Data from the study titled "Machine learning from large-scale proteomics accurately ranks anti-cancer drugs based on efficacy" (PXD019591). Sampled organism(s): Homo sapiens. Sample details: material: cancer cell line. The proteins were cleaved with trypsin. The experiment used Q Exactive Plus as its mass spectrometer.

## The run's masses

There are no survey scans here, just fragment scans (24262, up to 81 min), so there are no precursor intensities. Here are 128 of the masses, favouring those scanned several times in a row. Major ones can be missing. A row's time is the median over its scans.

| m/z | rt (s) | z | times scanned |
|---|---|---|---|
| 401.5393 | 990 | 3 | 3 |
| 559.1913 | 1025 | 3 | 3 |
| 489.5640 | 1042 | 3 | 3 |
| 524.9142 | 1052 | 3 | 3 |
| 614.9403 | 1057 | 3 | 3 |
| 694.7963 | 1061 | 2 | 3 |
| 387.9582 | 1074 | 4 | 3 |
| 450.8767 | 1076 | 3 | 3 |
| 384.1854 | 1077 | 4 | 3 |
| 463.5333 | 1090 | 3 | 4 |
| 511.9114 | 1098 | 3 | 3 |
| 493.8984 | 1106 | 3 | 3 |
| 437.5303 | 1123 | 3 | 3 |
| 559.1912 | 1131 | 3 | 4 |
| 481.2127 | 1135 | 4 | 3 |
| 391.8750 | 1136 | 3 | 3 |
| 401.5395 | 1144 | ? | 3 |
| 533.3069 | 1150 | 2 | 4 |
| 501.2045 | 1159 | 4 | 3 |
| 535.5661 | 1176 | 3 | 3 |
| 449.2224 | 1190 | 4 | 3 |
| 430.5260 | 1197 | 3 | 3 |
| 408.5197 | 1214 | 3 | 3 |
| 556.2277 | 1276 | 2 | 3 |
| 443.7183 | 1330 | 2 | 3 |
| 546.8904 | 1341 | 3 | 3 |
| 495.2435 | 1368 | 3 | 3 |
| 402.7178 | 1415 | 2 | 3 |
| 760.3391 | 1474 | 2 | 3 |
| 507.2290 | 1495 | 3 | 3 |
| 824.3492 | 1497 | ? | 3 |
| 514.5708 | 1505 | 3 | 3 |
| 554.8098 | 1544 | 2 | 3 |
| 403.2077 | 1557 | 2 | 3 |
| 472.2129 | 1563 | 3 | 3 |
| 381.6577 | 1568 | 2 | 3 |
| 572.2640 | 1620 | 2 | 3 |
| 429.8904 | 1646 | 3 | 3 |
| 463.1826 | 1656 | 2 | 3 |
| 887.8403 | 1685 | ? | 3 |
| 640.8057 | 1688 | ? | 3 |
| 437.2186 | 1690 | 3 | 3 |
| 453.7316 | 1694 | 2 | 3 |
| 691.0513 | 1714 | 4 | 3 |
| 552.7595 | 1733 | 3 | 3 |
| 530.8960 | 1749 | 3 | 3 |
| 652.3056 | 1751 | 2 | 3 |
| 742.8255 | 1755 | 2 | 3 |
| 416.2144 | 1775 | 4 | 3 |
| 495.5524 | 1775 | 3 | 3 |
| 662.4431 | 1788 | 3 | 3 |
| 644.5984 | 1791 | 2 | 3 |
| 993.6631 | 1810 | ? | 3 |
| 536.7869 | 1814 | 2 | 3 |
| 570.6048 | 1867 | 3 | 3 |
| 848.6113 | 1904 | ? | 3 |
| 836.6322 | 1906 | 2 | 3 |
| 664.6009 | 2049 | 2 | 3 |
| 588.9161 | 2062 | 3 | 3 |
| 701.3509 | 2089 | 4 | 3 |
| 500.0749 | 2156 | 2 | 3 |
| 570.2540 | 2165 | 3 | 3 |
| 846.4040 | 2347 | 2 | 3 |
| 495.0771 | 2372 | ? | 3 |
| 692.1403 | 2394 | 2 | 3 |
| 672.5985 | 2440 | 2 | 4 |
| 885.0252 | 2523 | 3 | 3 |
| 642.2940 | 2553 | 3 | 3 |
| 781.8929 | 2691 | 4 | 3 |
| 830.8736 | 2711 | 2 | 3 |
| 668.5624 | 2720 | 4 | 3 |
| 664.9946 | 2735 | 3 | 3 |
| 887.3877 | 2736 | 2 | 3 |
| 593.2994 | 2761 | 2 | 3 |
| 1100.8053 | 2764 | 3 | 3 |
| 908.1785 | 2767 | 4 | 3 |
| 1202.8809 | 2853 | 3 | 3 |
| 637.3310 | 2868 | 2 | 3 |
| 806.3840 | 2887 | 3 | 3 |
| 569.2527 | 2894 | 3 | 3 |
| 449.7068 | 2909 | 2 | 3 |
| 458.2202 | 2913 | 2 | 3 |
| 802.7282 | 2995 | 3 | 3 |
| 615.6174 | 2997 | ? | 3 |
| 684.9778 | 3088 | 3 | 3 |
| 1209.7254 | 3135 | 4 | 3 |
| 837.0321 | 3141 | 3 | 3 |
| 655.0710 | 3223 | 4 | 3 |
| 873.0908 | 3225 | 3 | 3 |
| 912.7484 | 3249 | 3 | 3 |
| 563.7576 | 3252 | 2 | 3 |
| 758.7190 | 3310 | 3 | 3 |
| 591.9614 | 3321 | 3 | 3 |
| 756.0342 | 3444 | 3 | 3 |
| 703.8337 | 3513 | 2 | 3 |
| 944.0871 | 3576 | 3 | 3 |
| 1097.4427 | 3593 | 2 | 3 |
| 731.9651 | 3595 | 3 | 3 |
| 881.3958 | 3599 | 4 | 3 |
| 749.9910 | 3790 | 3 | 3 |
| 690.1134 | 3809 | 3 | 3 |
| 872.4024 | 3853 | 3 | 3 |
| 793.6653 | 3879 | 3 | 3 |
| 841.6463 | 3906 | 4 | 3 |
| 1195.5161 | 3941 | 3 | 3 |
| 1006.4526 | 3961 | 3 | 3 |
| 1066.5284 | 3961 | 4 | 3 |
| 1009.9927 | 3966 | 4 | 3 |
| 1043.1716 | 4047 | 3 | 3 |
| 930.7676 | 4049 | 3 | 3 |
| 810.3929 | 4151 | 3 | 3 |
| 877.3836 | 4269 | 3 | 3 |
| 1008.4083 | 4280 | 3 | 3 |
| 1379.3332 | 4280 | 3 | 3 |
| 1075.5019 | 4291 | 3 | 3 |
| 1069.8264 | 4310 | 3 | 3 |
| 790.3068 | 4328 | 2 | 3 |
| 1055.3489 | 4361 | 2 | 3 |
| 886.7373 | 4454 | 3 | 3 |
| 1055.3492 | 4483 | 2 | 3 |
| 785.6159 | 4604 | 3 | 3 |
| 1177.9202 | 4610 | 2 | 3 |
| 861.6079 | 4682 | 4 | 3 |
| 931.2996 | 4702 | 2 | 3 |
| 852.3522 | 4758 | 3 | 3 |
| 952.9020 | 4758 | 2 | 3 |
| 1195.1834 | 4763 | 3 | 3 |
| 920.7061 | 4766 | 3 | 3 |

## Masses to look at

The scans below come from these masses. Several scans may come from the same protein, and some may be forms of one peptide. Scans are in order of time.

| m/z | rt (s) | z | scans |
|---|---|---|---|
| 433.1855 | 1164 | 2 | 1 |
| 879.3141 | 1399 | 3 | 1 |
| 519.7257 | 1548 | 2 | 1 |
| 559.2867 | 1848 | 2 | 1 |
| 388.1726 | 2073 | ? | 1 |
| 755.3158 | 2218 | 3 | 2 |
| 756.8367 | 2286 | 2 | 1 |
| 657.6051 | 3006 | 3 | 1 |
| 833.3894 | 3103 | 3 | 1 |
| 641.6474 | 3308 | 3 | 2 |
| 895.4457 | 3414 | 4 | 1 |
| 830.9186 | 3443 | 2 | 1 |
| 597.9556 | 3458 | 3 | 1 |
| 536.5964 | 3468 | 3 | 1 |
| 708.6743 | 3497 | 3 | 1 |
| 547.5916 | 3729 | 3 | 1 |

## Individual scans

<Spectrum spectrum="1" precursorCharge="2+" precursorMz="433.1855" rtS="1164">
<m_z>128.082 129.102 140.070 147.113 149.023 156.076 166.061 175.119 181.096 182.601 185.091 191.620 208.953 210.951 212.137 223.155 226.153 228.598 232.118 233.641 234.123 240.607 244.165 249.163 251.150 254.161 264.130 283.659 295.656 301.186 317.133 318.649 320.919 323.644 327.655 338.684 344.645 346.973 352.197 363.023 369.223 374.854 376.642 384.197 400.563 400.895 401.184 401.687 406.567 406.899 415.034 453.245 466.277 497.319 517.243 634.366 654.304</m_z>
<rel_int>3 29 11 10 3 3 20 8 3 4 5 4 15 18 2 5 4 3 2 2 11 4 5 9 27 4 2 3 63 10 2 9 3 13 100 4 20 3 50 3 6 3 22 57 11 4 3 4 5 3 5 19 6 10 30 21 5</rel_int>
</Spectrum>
Fragment annotation: y6-H3PO4 2+ at 327.655; p-H3PO4 2+ at 384.197; y5-H3PO4 at 517.243; y1-H2O at 129.102; b2 at 251.150; y6 2+ at 376.642; y6-CH4SO 2+ at 344.645; y1 at 147.113; y3 at 301.186; y2 at 244.165; y6-H3PO4 at 654.304; a2 at 223.155; y2-H2O at 226.153; p-CH4SO 2+ at 401.184
Assignment: IHM(+15.99)S(+79.97)GPK
Assignment confidence: 99%
From: Neuroblast differentiation-associated protein AHNAK (AHNAK, Q09666)

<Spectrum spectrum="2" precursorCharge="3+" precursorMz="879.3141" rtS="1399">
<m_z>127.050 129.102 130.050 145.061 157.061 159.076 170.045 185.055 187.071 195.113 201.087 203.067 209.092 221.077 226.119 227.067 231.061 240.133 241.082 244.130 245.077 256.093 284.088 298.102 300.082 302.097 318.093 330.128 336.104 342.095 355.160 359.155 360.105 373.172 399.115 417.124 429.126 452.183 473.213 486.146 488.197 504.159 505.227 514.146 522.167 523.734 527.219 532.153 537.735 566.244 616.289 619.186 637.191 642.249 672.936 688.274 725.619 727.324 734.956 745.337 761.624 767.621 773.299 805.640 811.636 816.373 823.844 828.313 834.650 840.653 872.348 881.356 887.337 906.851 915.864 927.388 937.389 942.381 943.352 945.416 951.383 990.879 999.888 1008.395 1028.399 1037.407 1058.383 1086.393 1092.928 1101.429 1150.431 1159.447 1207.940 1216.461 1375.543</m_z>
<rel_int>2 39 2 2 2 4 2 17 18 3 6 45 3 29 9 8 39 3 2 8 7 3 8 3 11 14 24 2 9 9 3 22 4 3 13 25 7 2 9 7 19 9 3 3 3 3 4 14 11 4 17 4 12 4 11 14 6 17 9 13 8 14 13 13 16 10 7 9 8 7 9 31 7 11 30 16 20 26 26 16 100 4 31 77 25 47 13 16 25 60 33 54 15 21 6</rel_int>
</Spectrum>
Fragment annotation: none
Assignment: no reliable match

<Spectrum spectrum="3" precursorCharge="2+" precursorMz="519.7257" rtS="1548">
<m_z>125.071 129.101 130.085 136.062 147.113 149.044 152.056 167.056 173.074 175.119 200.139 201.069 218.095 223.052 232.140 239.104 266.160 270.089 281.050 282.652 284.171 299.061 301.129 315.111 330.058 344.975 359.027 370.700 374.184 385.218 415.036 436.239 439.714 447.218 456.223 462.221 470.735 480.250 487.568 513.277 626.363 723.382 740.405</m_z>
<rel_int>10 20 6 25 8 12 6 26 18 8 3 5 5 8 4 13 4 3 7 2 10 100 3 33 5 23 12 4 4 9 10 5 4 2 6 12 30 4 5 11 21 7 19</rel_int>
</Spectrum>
Fragment annotation: b3-H3PO4 at 315.111; p-H3PO4 2+ at 470.735; y5 at 626.363; y1-H2O at 129.101; y6 at 740.405; y4 at 513.277; y2 at 284.171; y3 at 385.218; y1 at 147.113; y6-NH3 at 723.382; y1-NH3 at 130.085; b2-H3PO4 at 201.069; y2-H2O at 266.160; y6 2+ at 370.700
Assignment: S(+79.97)MNIQTHK
Assignment confidence: 99%
From: Neuroblast differentiation-associated protein AHNAK (AHNAK, Q09666)

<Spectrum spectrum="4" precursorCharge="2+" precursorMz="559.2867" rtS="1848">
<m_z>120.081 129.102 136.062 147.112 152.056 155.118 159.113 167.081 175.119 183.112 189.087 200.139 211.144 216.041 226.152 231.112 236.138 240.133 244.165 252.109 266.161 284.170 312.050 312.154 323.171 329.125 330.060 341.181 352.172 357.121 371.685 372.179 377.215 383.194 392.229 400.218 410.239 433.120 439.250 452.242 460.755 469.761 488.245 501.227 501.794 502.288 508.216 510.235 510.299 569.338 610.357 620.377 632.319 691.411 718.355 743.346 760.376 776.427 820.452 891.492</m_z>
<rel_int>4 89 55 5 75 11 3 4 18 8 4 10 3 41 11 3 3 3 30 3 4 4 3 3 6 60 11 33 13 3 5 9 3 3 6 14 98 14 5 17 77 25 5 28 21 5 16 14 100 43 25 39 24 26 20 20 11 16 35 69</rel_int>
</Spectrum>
Fragment annotation: p-H3PO4 2+ at 510.299; y4-H3PO4 at 410.239; y1-H2O at 129.102; y9-H3PO4 at 891.492; y6-H3PO4 at 620.377; y8-H3PO4 at 820.452; y2 at 244.165; y7-H3PO4 at 691.411; b6 at 610.357; y6 at 718.355; b8-H3PO4 at 776.427; y4 at 508.216; b4 at 400.218; b2 at 200.139; b2-NH3 at 183.112; y1 at 147.112; b3-NH3 at 312.154; b5-H2O 2+ at 240.133; b4-NH3 at 383.194
Assignment: KAEAPLPS(+79.97)PK
Assignment confidence: 99%
From: Neuroblast differentiation-associated protein AHNAK (AHNAK, Q09666)

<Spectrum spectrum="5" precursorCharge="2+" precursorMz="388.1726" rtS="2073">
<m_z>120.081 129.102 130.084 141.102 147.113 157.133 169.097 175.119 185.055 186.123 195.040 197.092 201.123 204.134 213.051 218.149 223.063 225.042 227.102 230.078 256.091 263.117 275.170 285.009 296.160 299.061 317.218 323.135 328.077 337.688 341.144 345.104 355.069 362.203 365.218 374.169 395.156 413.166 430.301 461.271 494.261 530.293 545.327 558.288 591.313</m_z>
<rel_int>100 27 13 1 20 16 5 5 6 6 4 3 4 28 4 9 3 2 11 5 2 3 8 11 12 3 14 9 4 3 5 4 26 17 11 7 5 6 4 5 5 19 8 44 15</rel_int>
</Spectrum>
Fragment annotation: imm(F) at 120.081; y1-H2O at 129.102; y1 at 147.113; y6-H3PO4 at 530.293; y4 at 362.203; y1-NH3 at 130.084; y2 at 218.149; y3 at 275.170; y5 at 461.271; y2-NH3 at 201.123
Assignment: FS(+79.97)VSGAK
Assignment confidence: 99%
From: Neuroblast differentiation-associated protein AHNAK (AHNAK, Q09666)

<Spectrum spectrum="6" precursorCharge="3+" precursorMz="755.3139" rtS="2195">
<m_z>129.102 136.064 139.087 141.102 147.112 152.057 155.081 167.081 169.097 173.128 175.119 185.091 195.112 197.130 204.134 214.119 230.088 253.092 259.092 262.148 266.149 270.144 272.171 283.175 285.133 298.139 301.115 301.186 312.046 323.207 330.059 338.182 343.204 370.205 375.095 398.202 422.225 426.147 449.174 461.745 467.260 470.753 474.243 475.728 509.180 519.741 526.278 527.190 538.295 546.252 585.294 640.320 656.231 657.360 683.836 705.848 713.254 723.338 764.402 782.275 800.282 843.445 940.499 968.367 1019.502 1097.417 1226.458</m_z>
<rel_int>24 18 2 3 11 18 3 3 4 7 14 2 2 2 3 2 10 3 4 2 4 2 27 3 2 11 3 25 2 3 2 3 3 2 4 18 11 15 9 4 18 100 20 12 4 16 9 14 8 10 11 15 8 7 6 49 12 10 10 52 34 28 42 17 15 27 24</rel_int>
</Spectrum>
Fragment annotation: y10-H3PO4 2+ at 470.753; b7-H2O at 782.275; y10-H3PO4 at 940.499; b7 at 800.282; y9-H3PO4 at 843.445; b10 at 1097.417; y3 at 301.186; b11 at 1226.458; y1-H2O at 129.102; internal PPAHA at 474.243; y5-H3PO4 at 467.260; b9 at 968.367; y10 2+ at 519.741; b3 at 426.147; b4 at 527.190; b6 at 713.254; internal PAE at 298.139; y1 at 147.112; y9-H3PO4 2+ at 422.225; b8 2+ at 449.174; b5 at 656.231; y6-H3PO4 at 538.295; y14-H3PO4 2+ at 683.836; b4-H2O at 509.180; internal PPA at 266.149; internal PA at 169.097; internal EE at 259.092; y3-H2O at 283.175; y2 at 204.134; internal SP-H2O at 167.081; y7-H3PO4 2+ at 338.182; internal PA-CO at 141.102; internal PG at 155.081; internal DH at 253.092; y4-H3PO4 at 370.205; internal PP at 195.112; internal SP at 185.091
Assignment: (+42.01)-MDHTEGSPAEEPPAHAPS(+79.97)PGK
Assignment confidence: 99%
From: Recombining binding protein suppressor of hairless (RBPJ, Q06330)

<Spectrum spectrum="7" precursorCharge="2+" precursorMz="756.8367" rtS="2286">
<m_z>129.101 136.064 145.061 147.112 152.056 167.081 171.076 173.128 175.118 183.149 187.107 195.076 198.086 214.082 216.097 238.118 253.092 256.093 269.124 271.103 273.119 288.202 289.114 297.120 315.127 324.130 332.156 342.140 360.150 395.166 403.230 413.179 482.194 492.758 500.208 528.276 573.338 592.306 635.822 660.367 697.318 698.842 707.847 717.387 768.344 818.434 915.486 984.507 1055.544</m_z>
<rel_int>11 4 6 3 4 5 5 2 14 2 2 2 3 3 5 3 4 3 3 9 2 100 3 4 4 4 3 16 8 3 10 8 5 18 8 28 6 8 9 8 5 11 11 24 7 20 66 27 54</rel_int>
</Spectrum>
Fragment annotation: y2 at 288.202; y9 at 915.486; y11-H3PO4 at 1055.544; y11-H3PO4 2+ at 528.276; y10-H3PO4 at 984.507; y7 at 717.387; y8 at 818.434; y10-H3PO4 2+ at 492.758; b5-H2O at 342.140; y1 at 175.118; p-H3PO4 2+ at 707.847; y3 at 403.230; b4-H2O at 271.103; y14-H3PO4 2+ at 635.822; b7-H3PO4 at 500.208; b5 at 360.150; b6-H2O at 413.179; y6 at 660.367; y13-H3PO4 2+ at 592.306; b2 at 145.061; y5 at 573.338; internal SGA at 216.097; a5 at 332.156; internal SGA-H2O at 198.086; b4 at 289.114; b3-H2O at 214.082; internal GSGA at 273.119
Assignment: SGSGAAS(+79.97)PTGSAVDIR
Assignment confidence: 99%
From: Neuroblast differentiation-associated protein AHNAK (AHNAK, Q09666)

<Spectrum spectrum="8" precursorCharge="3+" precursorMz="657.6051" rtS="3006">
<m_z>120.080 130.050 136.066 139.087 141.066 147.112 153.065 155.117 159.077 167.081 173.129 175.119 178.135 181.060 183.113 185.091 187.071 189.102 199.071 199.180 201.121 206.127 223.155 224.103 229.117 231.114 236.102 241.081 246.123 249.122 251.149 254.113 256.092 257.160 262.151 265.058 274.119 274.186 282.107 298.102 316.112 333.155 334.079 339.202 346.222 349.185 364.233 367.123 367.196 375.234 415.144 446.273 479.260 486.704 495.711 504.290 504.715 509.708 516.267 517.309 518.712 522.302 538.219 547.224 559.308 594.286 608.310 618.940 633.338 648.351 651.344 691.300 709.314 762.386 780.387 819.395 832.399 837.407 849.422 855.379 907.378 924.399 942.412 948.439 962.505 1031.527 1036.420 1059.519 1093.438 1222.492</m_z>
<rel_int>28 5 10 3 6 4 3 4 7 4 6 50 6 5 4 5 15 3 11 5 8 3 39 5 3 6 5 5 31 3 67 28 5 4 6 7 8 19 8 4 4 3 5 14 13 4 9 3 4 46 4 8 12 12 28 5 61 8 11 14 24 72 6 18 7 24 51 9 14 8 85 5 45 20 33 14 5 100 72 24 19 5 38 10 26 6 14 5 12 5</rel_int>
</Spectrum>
Fragment annotation: y7 at 837.407; y5 at 651.344; y4 at 522.302; b2 at 251.149; y1 at 175.119; y3 at 375.234; b6 at 709.314; a2 at 223.155; y6 at 780.387; imm(F) at 120.080; b9-H3PO4 2+ at 518.712; b5 at 594.286; y2 at 274.186; b8-H3PO4 at 907.378; b10-H3PO4 2+ at 547.224; internal EG at 187.071; y7-H2O at 819.395; b9-H3PO4 at 1036.420; y5-H2O at 633.338; b3-H2O at 346.222; b10-H3PO4 at 1093.438; b4 at 479.260; y8-H2O at 948.439; b3 at 364.233; internal TV at 201.121; internal EG-CO at 159.077; internal FT-H2O at 231.114; internal TV-CO at 173.129; b6-H2O at 691.300; b11-H3PO4 at 1222.492; y4-H2O at 504.290; y2-NH3 at 257.160; internal EGE at 316.112; internal TV-H2O at 183.113; internal EGE-H2O at 298.102; internal LD at 229.117; internal FT at 249.122
Assignment: HLLDDDES(+79.97)EGEEFTVR
Assignment confidence: 99%
From: Recombining binding protein suppressor of hairless (RBPJ, Q06330)

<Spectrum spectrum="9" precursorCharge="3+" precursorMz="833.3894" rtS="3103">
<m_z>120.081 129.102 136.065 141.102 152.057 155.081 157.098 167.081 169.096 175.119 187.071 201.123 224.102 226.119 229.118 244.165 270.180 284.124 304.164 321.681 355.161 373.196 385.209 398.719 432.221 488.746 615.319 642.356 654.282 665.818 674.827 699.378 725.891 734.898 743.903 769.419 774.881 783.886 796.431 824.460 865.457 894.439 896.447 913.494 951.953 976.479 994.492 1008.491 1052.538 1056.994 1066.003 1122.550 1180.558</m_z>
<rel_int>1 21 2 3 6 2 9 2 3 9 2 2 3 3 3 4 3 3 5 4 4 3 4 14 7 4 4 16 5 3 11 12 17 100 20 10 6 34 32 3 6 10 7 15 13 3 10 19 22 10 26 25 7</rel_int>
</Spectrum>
Fragment annotation: y7 at 796.431; y20-H3PO4 2+ at 1066.003; y21-H3PO4 2+ at 1122.550; b10 at 1052.538; a2 at 129.102; y19-H3PO4 2+ at 1008.491; y5 at 642.356; y7 2+ at 398.719; y18-H3PO4 2+ at 951.953; y6 at 699.378; y13-H3PO4 2+ at 674.827; b7 at 769.419; y9-H3PO4 at 994.492; y17-H3PO4 2+ at 894.439; b2 at 157.098; y1 at 175.119; y11-H3PO4 at 1180.558; y3 at 432.221; y8-H3PO4 at 865.457; y2 at 304.164; y5 2+ at 321.681; b4 at 385.209; internal GEPA at 355.161; internal LD at 229.118; internal PAG at 226.119; internal PA at 169.096; internal PA-CO at 141.102; b3 at 270.180; internal PGE at 284.124; internal LD-CO at 201.123; internal GE at 187.071; internal PG at 155.081
Assignment: GVLDLDRPGEPAGEES(+79.97)PGPLQER
Assignment confidence: 99%
From: Histone-lysine N-methyltransferase 2B (KMT2B, Q9UMN6)

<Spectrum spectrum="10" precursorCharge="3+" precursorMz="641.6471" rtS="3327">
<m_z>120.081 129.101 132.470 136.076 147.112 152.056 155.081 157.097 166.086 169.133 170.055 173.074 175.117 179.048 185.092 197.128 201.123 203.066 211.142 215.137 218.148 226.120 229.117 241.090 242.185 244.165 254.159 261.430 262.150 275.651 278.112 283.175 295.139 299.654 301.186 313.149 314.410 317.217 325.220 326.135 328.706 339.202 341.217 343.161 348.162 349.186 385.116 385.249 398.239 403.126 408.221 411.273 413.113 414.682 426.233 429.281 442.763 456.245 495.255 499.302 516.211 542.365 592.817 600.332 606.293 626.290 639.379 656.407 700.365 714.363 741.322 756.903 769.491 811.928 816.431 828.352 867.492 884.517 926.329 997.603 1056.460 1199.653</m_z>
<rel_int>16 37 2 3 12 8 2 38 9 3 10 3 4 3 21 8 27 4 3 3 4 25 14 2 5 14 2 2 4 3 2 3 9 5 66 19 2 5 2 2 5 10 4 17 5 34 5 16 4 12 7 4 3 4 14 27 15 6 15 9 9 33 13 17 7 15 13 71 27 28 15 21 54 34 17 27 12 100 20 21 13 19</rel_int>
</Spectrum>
Fragment annotation: y8 at 884.517; y6 at 656.407; y3 at 301.186; y7 at 769.491; a2 at 157.097; y1-H2O at 129.101; y5 at 542.365; internal DI-CO at 201.123; b8-H3PO4 at 828.352; y13-H3PO4 2+ at 700.365; y4 at 429.281; internal PQ at 226.120; y9 at 997.603; b2 at 185.092; y14-H3PO4 2+ at 756.903; b8 at 926.329; b3 at 313.149; y11 at 1199.653; y11 2+ at 600.332; internal DLN at 343.161; y7 2+ at 385.249; b6-H3PO4 at 626.290; y8 2+ at 442.763; b5-H3PO4 at 495.255; y2 at 244.165; b4 at 426.233; internal DI at 229.117; y6-NH3 at 639.379; b10-H3PO4 at 1056.460; y8-NH3 at 867.492; y1 at 147.112; internal PQI at 339.202; y9 2+ at 499.302; b3-H2O at 295.139; b4-H2O at 408.221; internal IDLN at 456.245; internal LK at 242.185; y6 2+ at 328.706; internal SD at 203.066; a4 at 398.239; internal LNL at 341.217; y4-H2O at 411.273; y3-H2O at 283.175; internal GP at 155.081
Assignment: SPQIS(+79.97)MSDIDLNLKGPK
Assignment confidence: 98%
From: Neuroblast differentiation-associated protein AHNAK (AHNAK, Q09666)

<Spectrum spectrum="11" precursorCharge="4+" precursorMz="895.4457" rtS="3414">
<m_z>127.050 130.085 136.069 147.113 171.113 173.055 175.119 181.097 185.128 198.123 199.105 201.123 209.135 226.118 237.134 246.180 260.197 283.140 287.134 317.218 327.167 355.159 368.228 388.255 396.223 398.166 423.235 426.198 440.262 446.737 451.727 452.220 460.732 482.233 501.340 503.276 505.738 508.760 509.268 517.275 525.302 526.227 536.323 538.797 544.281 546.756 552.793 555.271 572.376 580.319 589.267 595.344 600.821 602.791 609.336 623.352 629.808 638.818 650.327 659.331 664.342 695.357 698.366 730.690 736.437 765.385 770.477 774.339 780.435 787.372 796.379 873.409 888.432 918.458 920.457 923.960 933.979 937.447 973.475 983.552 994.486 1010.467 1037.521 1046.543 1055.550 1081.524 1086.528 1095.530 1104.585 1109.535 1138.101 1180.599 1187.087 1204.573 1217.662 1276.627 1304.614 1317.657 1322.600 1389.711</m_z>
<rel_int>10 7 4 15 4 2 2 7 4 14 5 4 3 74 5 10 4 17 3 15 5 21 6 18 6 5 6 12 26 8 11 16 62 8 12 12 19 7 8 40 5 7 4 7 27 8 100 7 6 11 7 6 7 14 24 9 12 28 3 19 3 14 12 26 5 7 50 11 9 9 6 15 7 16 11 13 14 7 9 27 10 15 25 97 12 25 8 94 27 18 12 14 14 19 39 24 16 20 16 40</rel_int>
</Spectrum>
Fragment annotation: y21-H3PO4 2+ at 1046.543; y21 2+ at 1095.530; internal PQ at 226.118; y9-NH3 2+ at 460.732; y8 at 770.477; b13 at 1389.711; b12 2+ at 638.818; y11-H3PO4 at 983.552; y21 3+ at 730.690; y11 at 1081.524; b12 at 1276.627; internal PQE at 355.159; y13 at 1317.657; y13 2+ at 659.331; y4 at 388.255; y18 2+ at 918.458; y1 at 147.113; y3 at 317.218; internal PQ-CO at 198.123; b13 2+ at 695.357; y12 at 1180.599; internal PQEA at 426.198; b12-H2O 2+ at 629.808; y5 at 501.340; y2 at 246.180; b10 2+ at 546.756; internal PQQQ at 482.233; y21-H2O 2+ at 1086.528; b5 at 526.227; y1-NH3 at 130.085; y6 at 572.376; internal THIA at 423.235; b4 at 398.166; internal VH at 237.134; internal PTALAA at 525.302; internal AV at 171.113; internal IA at 185.128; internal SI at 201.123; y13-H2O 2+ at 650.327; b2 at 173.055
Assignment: GDPQQQSITHIAIPQEAYNAVHVSGS(+79.97)PTALAAVK
Assignment confidence: 90%
Alternatives: GDPQQQSITHIAIPQEAYNAVHVS(+79.97)GSPTALAAVK, probability 5%
These differ only in where the modification sits.
From: Transcriptional regulator QRICH1 (QRICH1, Q2TAL8)

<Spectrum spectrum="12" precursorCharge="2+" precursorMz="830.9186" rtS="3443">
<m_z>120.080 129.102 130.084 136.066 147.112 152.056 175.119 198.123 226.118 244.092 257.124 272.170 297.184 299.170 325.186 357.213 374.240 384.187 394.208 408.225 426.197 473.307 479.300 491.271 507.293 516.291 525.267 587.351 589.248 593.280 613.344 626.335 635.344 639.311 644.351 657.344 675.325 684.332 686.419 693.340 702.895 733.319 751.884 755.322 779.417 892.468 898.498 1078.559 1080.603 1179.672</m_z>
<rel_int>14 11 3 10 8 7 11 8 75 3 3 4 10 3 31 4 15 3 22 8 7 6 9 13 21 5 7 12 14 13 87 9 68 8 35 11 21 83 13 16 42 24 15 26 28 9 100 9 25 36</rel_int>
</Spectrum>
Fragment annotation: y8 at 898.498; y13-H3PO4 2+ at 702.895; y11-H3PO4 at 1179.672; internal PQV at 325.186; y10-H3PO4 at 1080.603; y13 2+ at 751.884; y3 at 374.240; y6 at 686.419; y5 at 587.351; y1-H2O at 129.102; y1 at 147.112; internal PDVNVN at 639.311; internal PDVN at 426.197; internal PDVNV at 525.267; y4 at 473.307; y3-NH3 at 357.213; b4 at 384.187; y1-NH3 at 130.084
Assignment: SAPQVS(+79.97)IPDVNVNLK
Assignment confidence: 99%
From: Neuroblast differentiation-associated protein AHNAK (AHNAK, Q09666)

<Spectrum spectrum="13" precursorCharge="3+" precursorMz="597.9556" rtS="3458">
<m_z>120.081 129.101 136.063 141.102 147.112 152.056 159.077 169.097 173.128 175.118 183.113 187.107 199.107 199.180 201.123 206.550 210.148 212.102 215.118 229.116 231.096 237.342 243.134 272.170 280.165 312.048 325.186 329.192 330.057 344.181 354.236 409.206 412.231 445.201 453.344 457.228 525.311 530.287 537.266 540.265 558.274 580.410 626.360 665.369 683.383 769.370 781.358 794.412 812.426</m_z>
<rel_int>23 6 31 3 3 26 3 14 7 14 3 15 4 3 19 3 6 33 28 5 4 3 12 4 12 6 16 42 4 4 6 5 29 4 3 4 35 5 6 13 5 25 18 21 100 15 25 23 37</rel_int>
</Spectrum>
Fragment annotation: y7-H3PO4 at 683.383; y3 at 329.192; y8-H3PO4 at 812.426; y5-H3PO4 at 525.311; internal PN at 212.102; y4-H3PO4 at 412.231; y7 at 781.358; internal DI-CO at 201.123; y6-H3PO4 at 626.360; internal PNL at 325.186; a2 at 187.107; b7 at 769.370; y1 at 175.118; b5-H2O at 540.265; internal IE at 243.134; internal DI at 229.116; b5 at 558.274; internal IET at 344.181; b4 at 457.228; internal ET at 231.096; y2 at 272.170; internal TP at 199.107; internal GT at 159.077
Assignment: VDIETPNLEGTLT(+79.97)GPR
Assignment confidence: 98%
From: Neuroblast differentiation-associated protein AHNAK (AHNAK, Q09666)

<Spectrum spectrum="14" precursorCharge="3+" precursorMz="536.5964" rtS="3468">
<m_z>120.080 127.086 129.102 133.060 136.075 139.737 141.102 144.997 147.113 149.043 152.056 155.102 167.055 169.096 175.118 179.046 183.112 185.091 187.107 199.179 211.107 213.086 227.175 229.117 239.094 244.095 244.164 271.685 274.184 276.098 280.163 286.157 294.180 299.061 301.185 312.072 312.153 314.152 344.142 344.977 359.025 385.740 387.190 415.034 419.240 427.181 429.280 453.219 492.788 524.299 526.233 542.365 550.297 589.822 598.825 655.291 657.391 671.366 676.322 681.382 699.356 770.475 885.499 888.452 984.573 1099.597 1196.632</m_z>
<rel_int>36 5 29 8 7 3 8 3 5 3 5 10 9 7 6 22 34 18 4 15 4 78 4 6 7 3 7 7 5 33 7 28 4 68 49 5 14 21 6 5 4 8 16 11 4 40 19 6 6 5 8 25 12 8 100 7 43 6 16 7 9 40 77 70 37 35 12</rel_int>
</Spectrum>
Fragment annotation: y11 2+ at 598.825; internal PD at 213.086; y8 at 885.499; y3 at 301.185; y6 at 657.391; internal PDVD at 427.181; y7 at 770.475; y9 at 984.573; y10 at 1099.597; y1-H2O at 129.102; y5 at 542.365; b3-H3PO4 at 314.152; y4 at 429.280; internal PD-CO at 185.091; internal PDV at 312.153; y10 2+ at 550.297; b5-H3PO4 at 526.233; y7 2+ at 385.740; y11-H2O 2+ at 589.822; y5 2+ at 271.685; y2 at 244.164; internal PDVDLD at 655.291; y9 2+ at 492.788; internal DLD at 344.142; internal DL at 229.117; y1 at 147.113
Assignment: MS(+79.97)LPDVDLDLKGPK
Assignment confidence: 99%
From: Neuroblast differentiation-associated protein AHNAK (AHNAK, Q09666)

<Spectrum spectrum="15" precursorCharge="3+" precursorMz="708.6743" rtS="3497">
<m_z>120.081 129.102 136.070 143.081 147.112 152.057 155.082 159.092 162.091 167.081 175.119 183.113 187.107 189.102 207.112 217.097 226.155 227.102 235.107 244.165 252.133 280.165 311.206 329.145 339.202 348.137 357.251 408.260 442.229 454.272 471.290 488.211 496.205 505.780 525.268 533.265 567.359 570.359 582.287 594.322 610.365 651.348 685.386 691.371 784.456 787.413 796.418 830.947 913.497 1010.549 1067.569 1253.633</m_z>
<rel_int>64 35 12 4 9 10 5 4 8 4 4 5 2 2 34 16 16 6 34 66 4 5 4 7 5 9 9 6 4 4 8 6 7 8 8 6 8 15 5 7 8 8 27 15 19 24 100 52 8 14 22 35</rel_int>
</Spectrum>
Fragment annotation: y2 at 244.165; imm(F) at 120.081; y16-H3PO4 2+ at 830.947; y1-H2O at 129.102; y12 at 1253.633; b2 at 235.107; a2 at 207.112; y6 at 685.386; y10 at 1067.569; y7 at 784.456; b2-H2O at 217.097; y2-H2O at 226.155; y5 at 570.359; y13 2+ at 691.371; y9 at 1010.549; y1 at 147.112; y3 at 357.251; b3-H2O at 348.137; y4 at 471.290; y9 2+ at 505.780; y8 at 913.497; internal DVN at 329.145; internal PE at 227.102; internal GP at 155.082; internal DVNL at 442.229
Assignment: FSMPS(+79.97)LKGEGPEVDVNLPK
Assignment confidence: 98%
From: Neuroblast differentiation-associated protein AHNAK (AHNAK, Q09666)

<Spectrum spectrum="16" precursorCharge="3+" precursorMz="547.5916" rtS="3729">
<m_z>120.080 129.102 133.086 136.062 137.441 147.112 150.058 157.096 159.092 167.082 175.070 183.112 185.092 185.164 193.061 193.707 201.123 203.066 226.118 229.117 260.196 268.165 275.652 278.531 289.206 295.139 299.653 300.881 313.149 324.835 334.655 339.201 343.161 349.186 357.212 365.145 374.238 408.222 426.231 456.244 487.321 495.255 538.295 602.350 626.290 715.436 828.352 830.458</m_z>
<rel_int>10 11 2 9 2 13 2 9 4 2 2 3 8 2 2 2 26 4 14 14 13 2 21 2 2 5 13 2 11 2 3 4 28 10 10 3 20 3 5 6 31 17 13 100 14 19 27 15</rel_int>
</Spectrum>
Compared with scan 10, the neutral mass is about 282.17 Da lighter. Recurring here: scan 10's b2, b3, b4 and y1. Moved by the same mass: scan 10's y5 to 260.196 (y2 here), y6 to 374.238 (y3 here), y7 to 487.321 (y4 here), y8 to 602.350 (y5 here), y9 to 715.436 (y6 here).
Fragment annotation: y5 at 602.350; y4 at 487.321; internal DLN at 343.161; b8-H3PO4 at 828.352; internal DI-CO at 201.123; y3 at 374.238; y6 at 715.436; b5-H3PO4 at 495.255; y7 at 830.458; b6-H3PO4 at 626.290; internal DI at 229.117; internal PQ at 226.118; y2 at 260.196; y1 at 147.112; b3 at 313.149; y1-H2O at 129.102; y3-NH3 at 357.212; a2 at 157.096; b2 at 185.092; internal IDLN at 456.244; b4 at 426.231; b3-H2O at 295.139; internal SD at 203.066; internal PQI at 339.201; b4-H2O at 408.222; b2-H2O at 167.082; internal SD-CO at 175.070
Assignment: SPQIS(+79.97)MSDIDLNLK
Assignment confidence: 80%
Alternatives: SPQISMS(+79.97)DIDLNLK, probability 15%
These differ only in where the modification sits.
From: Neuroblast differentiation-associated protein AHNAK (AHNAK, Q09666)

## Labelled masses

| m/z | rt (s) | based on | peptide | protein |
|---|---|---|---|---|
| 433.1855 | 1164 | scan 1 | IHM(+15.99)S(+79.97)GPK | AHNAK |
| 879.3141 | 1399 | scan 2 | unknown | - |
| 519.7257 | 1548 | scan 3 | S(+79.97)MNIQTHK | AHNAK |
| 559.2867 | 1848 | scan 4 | KAEAPLPS(+79.97)PK | AHNAK |
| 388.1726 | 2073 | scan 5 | FS(+79.97)VSGAK | AHNAK |
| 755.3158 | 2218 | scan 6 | (+42.01)-MDHTEGSPAEEPPAHAPS(+79.97)PGK | RBPJ |
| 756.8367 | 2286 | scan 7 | SGSGAAS(+79.97)PTGSAVDIR | AHNAK |
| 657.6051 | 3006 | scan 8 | HLLDDDES(+79.97)EGEEFTVR | RBPJ |
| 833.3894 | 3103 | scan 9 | GVLDLDRPGEPAGEES(+79.97)PGPLQER | KMT2B |
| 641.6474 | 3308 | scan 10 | SPQIS(+79.97)MSDIDLNLKGPK | AHNAK |
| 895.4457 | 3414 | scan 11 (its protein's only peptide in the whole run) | GDPQQQSITHIAIPQEAYNAVHVSGS(+79.97)PTALAAVK (site uncertain) | QRICH1 (rests on one peptide) |
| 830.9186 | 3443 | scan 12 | SAPQVS(+79.97)IPDVNVNLK | AHNAK |
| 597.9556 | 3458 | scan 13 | VDIETPNLEGTLT(+79.97)GPR | AHNAK |
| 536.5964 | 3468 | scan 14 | MS(+79.97)LPDVDLDLKGPK | AHNAK |
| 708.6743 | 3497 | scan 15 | FSMPS(+79.97)LKGEGPEVDVNLPK | AHNAK |
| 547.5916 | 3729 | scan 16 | SPQIS(+79.97)MSDIDLNLK (site uncertain) | AHNAK |

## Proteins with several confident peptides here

- Scans 1, 3, 4, 5, 7, 10, 12, 13, 14, 15 and 16: 11 peptides of Neuroblast differentiation-associated protein AHNAK (AHNAK, Q09666). These scans cover residues 210-225, 439-445, 541-556, 1067-1080, 1134-1152, 1571-1578, 4516-4532, 5028-5034, 5103-5112 and 5190-5204 of its 5890 residues.
- Scans 6 and 8: 2 peptides of Recombining binding protein suppressor of hairless (RBPJ, Q06330). These scans cover residues 1-21 and 223-238 of its 500 residues.